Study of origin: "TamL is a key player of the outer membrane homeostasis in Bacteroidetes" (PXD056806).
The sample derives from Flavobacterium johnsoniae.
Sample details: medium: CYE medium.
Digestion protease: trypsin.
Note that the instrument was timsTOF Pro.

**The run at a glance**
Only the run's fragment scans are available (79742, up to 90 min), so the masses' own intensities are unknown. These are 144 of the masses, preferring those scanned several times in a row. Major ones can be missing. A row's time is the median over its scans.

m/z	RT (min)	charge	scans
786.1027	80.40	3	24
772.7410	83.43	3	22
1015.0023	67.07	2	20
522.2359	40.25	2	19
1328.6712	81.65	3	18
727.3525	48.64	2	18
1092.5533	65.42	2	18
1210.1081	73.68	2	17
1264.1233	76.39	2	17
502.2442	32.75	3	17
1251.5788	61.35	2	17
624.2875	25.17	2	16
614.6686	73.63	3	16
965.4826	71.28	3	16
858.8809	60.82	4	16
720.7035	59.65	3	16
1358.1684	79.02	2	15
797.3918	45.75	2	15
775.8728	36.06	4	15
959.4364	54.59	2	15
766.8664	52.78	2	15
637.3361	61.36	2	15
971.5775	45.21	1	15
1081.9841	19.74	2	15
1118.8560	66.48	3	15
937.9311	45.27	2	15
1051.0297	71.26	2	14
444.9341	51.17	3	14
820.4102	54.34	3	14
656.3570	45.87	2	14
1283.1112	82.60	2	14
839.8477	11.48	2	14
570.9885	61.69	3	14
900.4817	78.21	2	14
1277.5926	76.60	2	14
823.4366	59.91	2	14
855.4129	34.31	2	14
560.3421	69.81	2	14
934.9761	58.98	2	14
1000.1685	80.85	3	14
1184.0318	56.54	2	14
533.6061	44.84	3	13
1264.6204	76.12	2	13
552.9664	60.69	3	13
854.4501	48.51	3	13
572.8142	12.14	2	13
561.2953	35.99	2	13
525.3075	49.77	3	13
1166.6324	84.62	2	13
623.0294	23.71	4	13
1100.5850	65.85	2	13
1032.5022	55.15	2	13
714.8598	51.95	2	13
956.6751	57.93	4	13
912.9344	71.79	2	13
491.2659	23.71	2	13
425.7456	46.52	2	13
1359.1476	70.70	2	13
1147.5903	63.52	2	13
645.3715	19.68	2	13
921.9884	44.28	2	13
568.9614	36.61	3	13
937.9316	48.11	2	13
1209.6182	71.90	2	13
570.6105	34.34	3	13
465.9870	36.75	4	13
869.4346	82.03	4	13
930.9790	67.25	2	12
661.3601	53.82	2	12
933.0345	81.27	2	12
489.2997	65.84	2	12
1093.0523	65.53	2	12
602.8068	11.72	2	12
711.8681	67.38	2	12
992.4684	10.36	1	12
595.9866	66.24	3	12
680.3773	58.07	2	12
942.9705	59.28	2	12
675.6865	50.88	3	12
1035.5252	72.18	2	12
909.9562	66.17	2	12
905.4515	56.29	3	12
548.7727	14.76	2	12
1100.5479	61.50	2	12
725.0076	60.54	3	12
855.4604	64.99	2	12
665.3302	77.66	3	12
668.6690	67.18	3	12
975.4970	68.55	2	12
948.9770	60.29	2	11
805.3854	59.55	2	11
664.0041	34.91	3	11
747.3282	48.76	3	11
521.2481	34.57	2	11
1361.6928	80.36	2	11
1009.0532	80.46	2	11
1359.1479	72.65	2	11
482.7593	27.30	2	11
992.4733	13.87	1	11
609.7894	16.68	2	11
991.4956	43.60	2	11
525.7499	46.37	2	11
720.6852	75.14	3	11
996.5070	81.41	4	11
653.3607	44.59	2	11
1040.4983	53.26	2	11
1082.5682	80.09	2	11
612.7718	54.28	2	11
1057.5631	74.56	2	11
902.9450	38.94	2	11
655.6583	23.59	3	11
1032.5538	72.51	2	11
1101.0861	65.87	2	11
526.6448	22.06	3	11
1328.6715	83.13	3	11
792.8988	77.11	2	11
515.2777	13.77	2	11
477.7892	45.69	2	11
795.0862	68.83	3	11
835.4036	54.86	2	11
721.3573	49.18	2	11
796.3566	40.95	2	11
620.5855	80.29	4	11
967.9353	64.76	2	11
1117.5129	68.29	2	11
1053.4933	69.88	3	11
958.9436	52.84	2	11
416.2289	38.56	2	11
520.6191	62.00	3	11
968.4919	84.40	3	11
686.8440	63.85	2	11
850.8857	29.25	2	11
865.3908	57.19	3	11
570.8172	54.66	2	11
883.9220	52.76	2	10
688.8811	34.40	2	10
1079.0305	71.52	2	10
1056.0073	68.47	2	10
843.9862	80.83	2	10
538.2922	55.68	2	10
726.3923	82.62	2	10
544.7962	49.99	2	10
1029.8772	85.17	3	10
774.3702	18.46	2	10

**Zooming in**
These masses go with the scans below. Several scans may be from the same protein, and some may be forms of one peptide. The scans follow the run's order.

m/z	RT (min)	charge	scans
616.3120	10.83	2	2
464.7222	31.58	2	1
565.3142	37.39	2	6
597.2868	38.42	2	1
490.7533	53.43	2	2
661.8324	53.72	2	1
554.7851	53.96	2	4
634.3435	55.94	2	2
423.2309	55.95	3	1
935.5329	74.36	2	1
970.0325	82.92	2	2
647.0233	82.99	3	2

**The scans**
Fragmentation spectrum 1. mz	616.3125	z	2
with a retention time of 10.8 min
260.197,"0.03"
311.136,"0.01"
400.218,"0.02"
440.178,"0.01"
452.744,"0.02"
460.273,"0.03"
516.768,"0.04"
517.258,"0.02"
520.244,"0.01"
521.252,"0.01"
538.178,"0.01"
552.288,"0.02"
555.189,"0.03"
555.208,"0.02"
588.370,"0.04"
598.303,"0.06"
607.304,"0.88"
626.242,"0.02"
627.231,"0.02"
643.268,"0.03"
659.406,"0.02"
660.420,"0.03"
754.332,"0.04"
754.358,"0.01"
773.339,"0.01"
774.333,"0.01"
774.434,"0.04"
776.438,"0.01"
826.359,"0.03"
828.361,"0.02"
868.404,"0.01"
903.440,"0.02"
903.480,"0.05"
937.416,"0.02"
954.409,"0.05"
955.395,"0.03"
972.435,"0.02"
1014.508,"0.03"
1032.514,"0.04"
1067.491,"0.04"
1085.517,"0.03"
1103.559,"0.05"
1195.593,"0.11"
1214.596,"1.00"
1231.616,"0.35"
Peaks accounted for: y2 +LK at 260.197, y4 +AE at 460.273, y5 +K at 588.370, y6 +A at 659.406, y7 +D at 774.434, y8 +E at 903.480, y9 +E at 1032.514, y9++ at 516.768, y10 +A at 1103.559, y10++ at 552.288, b9 at 972.435, b10 +L at 1085.517, y9-H2O at 1014.508, b3-H2O at 311.136, b4-H2O at 440.178, b5-H2O at 555.208, b6-H2O at 626.242, b6-NH3 at 627.231, b7-H2O at 754.332, b8-NH3 at 826.359, b9-H2O at 954.409, b9-NH3 at 955.395, b10-H2O at 1067.491, precursor-H2O++ at 607.304, precursor at 1231.616, internal-AKAE at 400.218
Candidate peptides:
1) QAEEDAKAELK, probability 0.99
Protein: Elongation factor Ts (tsf, A5FJI4)

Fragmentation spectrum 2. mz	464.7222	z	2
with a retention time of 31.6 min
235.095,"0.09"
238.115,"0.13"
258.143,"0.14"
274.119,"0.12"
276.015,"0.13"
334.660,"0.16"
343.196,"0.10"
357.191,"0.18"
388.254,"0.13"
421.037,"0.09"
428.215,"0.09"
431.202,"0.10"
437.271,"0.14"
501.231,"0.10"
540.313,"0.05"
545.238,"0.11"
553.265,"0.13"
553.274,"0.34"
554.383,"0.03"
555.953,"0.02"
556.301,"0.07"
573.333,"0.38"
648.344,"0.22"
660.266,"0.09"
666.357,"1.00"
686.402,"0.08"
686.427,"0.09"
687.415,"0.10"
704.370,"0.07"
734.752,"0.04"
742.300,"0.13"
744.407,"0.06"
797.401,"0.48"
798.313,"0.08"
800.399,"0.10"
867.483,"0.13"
Peaks accounted for: y4 at 553.274, y5 +L at 666.357, y6 +M at 797.401, y5-H2O at 648.344, a2 at 235.095
Candidate peptides:
1) MMLSQYR, probability 0.95
Protein: Aldehyde dehydrogenase (Fjoh_2967, A5FFM7)

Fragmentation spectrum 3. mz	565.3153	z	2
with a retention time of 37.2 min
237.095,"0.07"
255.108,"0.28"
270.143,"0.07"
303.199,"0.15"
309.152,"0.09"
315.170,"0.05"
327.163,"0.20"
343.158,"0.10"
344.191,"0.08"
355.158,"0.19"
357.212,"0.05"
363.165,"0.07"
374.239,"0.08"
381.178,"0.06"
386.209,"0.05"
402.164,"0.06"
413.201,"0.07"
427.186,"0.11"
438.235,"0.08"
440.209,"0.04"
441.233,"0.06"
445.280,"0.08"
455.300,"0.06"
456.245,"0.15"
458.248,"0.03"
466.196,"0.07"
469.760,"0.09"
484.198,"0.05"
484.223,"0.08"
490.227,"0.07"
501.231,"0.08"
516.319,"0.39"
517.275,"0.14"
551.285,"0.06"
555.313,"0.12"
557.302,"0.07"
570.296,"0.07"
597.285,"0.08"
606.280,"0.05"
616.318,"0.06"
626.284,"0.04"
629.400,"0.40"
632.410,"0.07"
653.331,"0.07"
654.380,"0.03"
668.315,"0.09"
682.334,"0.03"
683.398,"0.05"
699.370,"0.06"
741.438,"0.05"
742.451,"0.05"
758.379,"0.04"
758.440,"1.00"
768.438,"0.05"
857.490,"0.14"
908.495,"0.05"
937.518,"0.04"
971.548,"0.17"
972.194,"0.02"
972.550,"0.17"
Peaks accounted for: y3 +VGK at 303.199, y4 +A at 374.239, y5 +A at 445.280, y6 +A at 516.319, y7 +I at 629.400, y8 +E at 758.440, y10 +NV at 971.548, b5 at 501.231, y4-NH3 at 357.212, b3-H2O at 255.108, b4-NH3 at 355.158, b5-NH3 at 484.198, b6-NH3 at 597.285, b7-NH3 at 668.315, b10-H2O at 908.495, internal-NVEI at 456.245, y10 iso1 at 972.550
Candidate peptides:
1) GTNVEIAAAVGK, probability 0.99
Protein: Large ribosomal subunit protein uL18 (rplR, A0A1J7CP06)

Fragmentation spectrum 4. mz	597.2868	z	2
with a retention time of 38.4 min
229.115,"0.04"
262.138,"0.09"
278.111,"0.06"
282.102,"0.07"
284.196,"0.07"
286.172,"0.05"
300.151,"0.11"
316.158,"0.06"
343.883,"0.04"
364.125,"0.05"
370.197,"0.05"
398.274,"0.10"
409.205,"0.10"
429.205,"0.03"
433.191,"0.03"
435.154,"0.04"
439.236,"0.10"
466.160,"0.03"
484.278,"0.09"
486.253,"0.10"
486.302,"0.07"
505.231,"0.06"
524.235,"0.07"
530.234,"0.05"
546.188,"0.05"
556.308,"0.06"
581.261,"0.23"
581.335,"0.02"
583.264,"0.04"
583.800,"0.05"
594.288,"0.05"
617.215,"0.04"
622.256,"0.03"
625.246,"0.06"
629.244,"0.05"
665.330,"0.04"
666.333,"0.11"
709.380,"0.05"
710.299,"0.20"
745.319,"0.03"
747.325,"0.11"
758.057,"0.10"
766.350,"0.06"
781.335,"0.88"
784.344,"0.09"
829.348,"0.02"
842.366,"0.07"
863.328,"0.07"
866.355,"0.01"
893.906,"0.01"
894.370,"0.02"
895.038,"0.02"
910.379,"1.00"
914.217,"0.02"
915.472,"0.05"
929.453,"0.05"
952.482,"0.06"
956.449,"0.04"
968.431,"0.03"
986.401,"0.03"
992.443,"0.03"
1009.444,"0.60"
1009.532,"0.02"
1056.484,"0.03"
Peaks accounted for: y2 +DK at 262.138, y3 +F at 409.205, y4 +D at 524.235, y5 +G at 581.261, y6 +E at 710.299, y7 +A at 781.335, y8 +E at 910.379, y9 +V at 1009.444, y9++ at 505.231, b3 +ALV at 284.196, b5 +EA at 484.278, internal-GDFD at 435.154
Candidate peptides:
1) ALVEAEGDFDK, probability 0.99
Protein: Elongation factor Ts (tsf, A5FJI4)

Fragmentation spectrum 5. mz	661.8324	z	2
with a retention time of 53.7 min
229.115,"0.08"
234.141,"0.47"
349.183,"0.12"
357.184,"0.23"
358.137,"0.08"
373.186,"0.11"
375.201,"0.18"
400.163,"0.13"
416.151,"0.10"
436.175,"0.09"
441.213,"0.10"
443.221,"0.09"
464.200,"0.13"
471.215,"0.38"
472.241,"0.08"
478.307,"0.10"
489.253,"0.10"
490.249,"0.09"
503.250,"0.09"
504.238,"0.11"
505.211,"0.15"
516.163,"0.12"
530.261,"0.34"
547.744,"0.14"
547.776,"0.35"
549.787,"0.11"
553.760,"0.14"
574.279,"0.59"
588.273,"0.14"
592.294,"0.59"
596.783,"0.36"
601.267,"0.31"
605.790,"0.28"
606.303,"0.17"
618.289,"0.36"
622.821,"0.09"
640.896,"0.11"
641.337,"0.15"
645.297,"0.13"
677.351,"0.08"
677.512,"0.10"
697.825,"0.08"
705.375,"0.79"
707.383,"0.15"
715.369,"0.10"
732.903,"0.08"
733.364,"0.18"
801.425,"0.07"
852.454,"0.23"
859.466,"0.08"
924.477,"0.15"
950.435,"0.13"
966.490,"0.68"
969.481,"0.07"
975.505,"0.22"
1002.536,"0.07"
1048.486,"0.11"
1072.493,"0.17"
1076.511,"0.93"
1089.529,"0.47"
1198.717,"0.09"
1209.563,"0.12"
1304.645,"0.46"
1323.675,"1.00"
Peaks accounted for: y2 +SK at 234.141, y4 +DD at 464.200, y5 +K at 592.294, y6 +I at 705.375, y7 +F at 852.454, y8 +N at 966.490, y9++ +Q at 547.776, y10 +D at 1209.563, b2 +LD at 229.115, b4 +QN at 471.215, b5 +F at 618.289, b7 +IK at 859.466, b9 +DD at 1089.529, y5-H2O at 574.279, y10-NH3++ at 596.783, b5-NH3 at 601.267, b9-NH3 at 1072.493, a4 at 443.221, internal-DQN at 358.137, internal-NFI at 375.201, internal-IKDD at 472.241
Candidate peptides:
1) LDQNFIKDDSK, probability 0.99
Protein: Elongation factor Ts (tsf, A5FJI4)

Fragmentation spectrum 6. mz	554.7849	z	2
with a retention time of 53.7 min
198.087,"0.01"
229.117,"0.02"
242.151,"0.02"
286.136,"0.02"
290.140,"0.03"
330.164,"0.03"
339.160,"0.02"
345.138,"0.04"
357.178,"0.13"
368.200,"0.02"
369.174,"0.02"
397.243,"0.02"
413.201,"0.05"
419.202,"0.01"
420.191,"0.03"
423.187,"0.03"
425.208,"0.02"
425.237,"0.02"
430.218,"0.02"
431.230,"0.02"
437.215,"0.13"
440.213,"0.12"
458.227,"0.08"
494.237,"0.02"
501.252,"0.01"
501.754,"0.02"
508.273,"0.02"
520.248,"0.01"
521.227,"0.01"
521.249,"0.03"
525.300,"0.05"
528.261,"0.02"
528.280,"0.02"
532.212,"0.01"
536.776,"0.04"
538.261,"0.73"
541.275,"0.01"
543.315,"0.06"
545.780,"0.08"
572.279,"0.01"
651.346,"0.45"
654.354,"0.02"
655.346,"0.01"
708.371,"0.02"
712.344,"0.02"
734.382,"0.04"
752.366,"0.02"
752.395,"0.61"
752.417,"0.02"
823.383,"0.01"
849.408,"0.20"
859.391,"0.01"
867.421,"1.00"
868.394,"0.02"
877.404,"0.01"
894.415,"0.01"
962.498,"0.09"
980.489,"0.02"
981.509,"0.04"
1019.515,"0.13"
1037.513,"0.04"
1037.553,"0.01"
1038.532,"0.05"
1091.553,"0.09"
Peaks accounted for: y3 +FDR at 437.215, y4 +T at 538.261, y5 +I at 651.346, y6 +T at 752.395, y7 +D at 867.421, b3 +AGI at 242.151, b4 +D at 357.178, b5 +T at 458.227, y3-H2O at 419.202, y3-NH3 at 420.191, y4-H2O at 520.248, y6-H2O at 734.382, y7-H2O at 849.408, y7-H2O++ at 425.208, y8-H2O at 962.498, y9-H2O at 1019.515, b5-H2O at 440.213, b7-H2O at 654.354, precursor-H2O++ at 545.780, internal-ID at 229.117, internal-IDT at 330.164
Candidate peptides:
1) AGIDTITFDR, probability 0.99
Protein: Large ribosomal subunit protein uL18 (rplR, A0A1J7CP06)

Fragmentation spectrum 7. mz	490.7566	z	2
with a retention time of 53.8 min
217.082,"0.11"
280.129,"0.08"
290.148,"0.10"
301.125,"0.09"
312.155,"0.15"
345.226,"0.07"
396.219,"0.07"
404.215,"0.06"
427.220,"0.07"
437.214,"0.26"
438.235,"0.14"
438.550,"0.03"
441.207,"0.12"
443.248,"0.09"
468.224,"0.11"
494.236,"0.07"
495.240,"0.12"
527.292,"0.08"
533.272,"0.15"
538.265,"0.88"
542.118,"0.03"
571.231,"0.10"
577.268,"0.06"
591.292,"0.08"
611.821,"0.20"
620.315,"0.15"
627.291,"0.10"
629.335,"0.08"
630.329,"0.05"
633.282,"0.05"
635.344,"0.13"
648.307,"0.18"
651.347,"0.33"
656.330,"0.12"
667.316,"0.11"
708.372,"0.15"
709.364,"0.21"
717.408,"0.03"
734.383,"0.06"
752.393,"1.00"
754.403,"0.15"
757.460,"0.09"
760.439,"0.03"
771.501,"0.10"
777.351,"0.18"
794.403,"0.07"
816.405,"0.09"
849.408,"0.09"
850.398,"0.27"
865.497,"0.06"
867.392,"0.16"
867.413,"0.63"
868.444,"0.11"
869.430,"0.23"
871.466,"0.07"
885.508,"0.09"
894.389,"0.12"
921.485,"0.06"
Compared with scan 6, the neutral mass is about 128.06 Da lighter. Shared peaks include that scan's y3, y4, y5, y6 and y7.
Peaks accounted for: y2 +DR at 290.148, y3 +F at 437.214, y4 +T at 538.265, y5 +I at 651.347, y6 +T at 752.393, y7 +D at 867.413, b4 at 443.248, y6-H2O at 734.383, y7-H2O at 849.408, y7-NH3 at 850.398, b3-H2O at 312.155, internal-DT at 217.082
Candidate peptides:
1) IDTITFDR, probability 0.99
Protein: Large ribosomal subunit protein uL18 (rplR, A0A1J7CP06)

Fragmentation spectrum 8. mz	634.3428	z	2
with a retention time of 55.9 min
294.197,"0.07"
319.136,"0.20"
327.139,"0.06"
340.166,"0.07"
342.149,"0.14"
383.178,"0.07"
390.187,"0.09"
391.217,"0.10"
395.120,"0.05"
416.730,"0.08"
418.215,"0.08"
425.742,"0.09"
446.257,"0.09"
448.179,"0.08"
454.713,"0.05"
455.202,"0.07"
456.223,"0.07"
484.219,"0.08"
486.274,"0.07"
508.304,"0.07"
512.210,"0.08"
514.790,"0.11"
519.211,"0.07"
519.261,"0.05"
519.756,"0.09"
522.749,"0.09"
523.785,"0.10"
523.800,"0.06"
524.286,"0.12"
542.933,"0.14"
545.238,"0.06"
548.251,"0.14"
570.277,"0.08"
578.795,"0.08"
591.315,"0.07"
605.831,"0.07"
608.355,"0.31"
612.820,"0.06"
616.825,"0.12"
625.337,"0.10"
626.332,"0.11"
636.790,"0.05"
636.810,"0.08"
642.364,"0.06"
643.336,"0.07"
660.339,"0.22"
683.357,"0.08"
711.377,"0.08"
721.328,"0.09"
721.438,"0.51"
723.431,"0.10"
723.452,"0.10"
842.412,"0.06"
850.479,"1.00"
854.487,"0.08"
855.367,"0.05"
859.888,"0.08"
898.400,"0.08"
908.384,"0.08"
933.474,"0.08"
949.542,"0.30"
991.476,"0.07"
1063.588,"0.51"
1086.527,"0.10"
Peaks accounted for: y5 at 608.355, y6 +I at 721.438, y7 +E at 850.479, y7++ at 425.742, y8 +V at 949.542, y9 +N at 1063.588, y10++ +F at 605.831, b3 +GFN at 319.136, b4 +V at 418.215, b6 +EI at 660.339, y5-NH3 at 591.315, y7-H2O++ at 416.730, y9-NH3++ at 523.785, precursor-H2O++ at 625.337, y9-NH3++ iso1 at 524.286
Candidate peptides:
1) GFNVEITGFKR, probability 0.99
Protein: Elongation factor Ts (tsf, A5FJI4)

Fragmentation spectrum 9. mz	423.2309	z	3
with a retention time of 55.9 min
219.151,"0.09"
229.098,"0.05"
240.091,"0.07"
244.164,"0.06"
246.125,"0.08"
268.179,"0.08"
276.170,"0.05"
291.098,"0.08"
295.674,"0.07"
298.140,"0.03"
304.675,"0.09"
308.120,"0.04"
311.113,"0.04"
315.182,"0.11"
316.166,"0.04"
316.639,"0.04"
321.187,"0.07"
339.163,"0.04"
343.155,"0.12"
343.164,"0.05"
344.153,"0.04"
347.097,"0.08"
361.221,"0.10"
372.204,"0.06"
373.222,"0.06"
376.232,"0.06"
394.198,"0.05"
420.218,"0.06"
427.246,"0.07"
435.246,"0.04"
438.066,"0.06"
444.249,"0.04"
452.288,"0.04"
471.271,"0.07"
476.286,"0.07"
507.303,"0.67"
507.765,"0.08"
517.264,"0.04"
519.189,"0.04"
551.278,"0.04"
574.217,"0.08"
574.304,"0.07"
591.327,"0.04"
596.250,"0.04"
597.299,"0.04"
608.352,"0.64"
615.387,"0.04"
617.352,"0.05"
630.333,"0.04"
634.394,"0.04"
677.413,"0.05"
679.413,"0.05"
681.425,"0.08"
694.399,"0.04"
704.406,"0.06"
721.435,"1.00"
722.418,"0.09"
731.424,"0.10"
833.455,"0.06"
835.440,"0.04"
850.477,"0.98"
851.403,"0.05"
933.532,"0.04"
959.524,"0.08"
Same neutral mass as scan 8, at another charge and at about the same time. The peaks in common include scan 8's y5, y6 and y7.
Peaks accounted for: y4 at 507.303, y5 +T at 608.352, y6 +I at 721.435, y6++ at 361.221, y7 +E at 850.477, y5-NH3 at 591.327, y5-H2O++ at 295.674, y6-NH3 at 704.406, y7-NH3 at 833.455, internal-FK at 276.170, internal-NVE at 343.164
Candidate peptides:
1) GFNVEITGFKR, probability 0.90
Protein: Elongation factor Ts (tsf, A5FJI4)

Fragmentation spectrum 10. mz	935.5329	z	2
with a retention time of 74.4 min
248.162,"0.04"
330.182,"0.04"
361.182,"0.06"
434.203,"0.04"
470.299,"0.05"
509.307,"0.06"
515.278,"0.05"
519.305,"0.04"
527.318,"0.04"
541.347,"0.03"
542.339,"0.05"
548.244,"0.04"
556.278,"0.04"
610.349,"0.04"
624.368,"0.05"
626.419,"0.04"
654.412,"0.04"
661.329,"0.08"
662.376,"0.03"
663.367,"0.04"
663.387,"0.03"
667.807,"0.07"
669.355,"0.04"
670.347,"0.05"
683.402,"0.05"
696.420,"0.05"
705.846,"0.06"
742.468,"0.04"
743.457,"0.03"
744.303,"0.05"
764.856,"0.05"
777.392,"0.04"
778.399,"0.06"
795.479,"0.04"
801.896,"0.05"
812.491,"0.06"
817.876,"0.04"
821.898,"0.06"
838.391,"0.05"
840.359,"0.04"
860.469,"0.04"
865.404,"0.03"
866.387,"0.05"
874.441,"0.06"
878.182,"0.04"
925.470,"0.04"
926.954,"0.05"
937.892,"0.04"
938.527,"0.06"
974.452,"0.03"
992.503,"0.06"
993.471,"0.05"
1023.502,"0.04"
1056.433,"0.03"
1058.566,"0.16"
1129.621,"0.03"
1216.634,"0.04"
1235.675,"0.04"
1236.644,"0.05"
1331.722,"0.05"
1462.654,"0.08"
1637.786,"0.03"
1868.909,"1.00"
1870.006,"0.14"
Peaks accounted for: y2 +TK at 248.162, y6 at 662.376, y7 +N(+0.98) at 777.392, y10 +PIA at 1058.566, y11 +A at 1129.621, y12 +S at 1216.634, b5 at 470.299, b7 +AI at 654.412, b9 +SA at 812.491
Candidate peptides:
1) IAALTAISAPIAN(+0.98)AETLTK, probability 0.35
2) something unlisted, probability 0.65
Protein: Elongation factor Ts (tsf, A5FJI4), if the peptide is right

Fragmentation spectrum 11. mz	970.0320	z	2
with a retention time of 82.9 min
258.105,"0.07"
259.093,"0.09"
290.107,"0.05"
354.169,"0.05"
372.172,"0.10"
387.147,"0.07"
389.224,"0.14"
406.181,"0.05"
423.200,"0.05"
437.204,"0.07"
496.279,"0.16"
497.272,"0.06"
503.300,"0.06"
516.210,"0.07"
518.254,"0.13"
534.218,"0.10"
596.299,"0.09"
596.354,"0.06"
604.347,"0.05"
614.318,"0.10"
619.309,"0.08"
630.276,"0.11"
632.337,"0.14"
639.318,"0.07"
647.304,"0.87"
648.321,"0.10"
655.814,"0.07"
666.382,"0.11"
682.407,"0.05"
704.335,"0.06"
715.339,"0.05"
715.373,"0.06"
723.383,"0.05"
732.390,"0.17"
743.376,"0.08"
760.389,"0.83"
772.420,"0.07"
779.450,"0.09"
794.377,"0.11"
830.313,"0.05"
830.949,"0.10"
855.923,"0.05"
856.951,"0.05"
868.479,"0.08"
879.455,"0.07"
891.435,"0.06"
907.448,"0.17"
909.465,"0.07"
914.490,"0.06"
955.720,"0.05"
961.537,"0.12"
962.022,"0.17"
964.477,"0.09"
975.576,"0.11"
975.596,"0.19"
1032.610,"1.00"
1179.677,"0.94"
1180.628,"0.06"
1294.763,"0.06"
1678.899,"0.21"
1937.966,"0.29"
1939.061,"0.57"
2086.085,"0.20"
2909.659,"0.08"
Peaks accounted for: y4 at 496.279, y6 +AV at 666.382, y9 +PVL at 975.596, y10 +G at 1032.610, y11 +F at 1179.677, y15 at 1678.899, b3 +IFQ at 389.224, b4 +E at 518.254, b5 +E at 647.304, b6 +I at 760.389, b7 +F at 907.448, b8 +G at 964.477, y15-H2O++ at 830.949, b5-NH3 at 630.276, a5 at 619.309, a6 at 732.390, precursor at 1939.061, internal-EE at 259.093, internal-FQEE at 534.218
Candidate peptides:
1) IFQEEIFGPVLAVTTFK, probability 0.99
Protein: Aldehyde dehydrogenase (Fjoh_2967, A5FFM7)

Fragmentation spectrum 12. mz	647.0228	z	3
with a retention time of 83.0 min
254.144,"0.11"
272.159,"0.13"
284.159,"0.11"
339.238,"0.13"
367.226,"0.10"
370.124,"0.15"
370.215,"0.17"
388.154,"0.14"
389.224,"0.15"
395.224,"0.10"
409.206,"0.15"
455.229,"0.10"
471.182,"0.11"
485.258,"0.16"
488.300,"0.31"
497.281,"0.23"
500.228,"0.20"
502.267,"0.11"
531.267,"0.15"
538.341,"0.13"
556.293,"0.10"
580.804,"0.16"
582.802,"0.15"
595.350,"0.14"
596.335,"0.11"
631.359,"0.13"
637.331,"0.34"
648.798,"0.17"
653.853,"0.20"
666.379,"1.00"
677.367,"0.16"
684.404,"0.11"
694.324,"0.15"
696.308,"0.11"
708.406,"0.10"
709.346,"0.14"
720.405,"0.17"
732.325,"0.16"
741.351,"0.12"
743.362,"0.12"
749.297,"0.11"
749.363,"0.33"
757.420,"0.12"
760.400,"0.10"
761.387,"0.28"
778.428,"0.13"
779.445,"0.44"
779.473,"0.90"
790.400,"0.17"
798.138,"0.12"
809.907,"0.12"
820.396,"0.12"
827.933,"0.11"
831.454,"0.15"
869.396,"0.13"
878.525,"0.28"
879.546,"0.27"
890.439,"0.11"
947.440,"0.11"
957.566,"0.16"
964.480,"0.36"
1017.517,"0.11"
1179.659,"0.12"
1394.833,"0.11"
The same neutral mass as scan 11, in a different charge state and at about the same time. The peaks in common include that scan's b3, b6, b8, y6 and y11.
Peaks accounted for: y3 +TFK at 395.224, y5 +VT at 595.350, y6 +A at 666.379, y7 +L at 779.473, y8 +V at 878.525, y9++ +P at 488.300, y11 +FG at 1179.659, b3 +IFQ at 389.224, b6 +EEI at 760.400, b8 +FG at 964.480, y9-H2O at 957.566, y15-NH3++ at 831.454, b6-NH3 at 743.362, b7-NH3 at 890.439, b8-NH3 at 947.440, internal-AVT at 272.159
Candidate peptides:
1) IFQEEIFGPVLAVTTFK, probability 0.99
Protein: Aldehyde dehydrogenase (Fjoh_2967, A5FFM7)

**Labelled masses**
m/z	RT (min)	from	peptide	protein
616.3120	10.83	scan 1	QAEEDAKAELK	tsf
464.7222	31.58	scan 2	MMLSQYR	Aldehyde dehydrogenase (A5FFM7)
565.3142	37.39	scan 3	GTNVEIAAAVGK	rplR
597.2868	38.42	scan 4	ALVEAEGDFDK	tsf
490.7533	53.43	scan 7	IDTITFDR	rplR
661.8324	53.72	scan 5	LDQNFIKDDSK	tsf
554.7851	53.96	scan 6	AGIDTITFDR	rplR
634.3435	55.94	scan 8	GFNVEITGFKR	tsf
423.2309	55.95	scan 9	GFNVEITGFKR	tsf
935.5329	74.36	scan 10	IAALTAISAPIAN(+0.98)AETLTK (only a guess)	tsf, if the peptide is right
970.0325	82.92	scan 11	IFQEEIFGPVLAVTTFK	Aldehyde dehydrogenase (A5FFM7)
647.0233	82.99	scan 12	IFQEEIFGPVLAVTTFK	Aldehyde dehydrogenase (A5FFM7)

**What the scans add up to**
- Scans 1, 4, 5, 8 and 9: 4 peptides of Elongation factor Ts (tsf, A5FJI4). These scans cover residues 26-36, 244-254, 288-298 and 306-316 of its 320 residues. Scan 10 may belong here too.
- Scans 2, 11 and 12: 2 peptides of Aldehyde dehydrogenase (Fjoh_2967, A5FFM7). These scans cover residues 393-409 and 478-484 of its 501 residues.
- Scans 3, 6 and 7: 3 peptides of Large ribosomal subunit protein uL18 (rplR, A0A1J7CP06). These scans cover residues 64-75 and 84-93 of its 116 residues.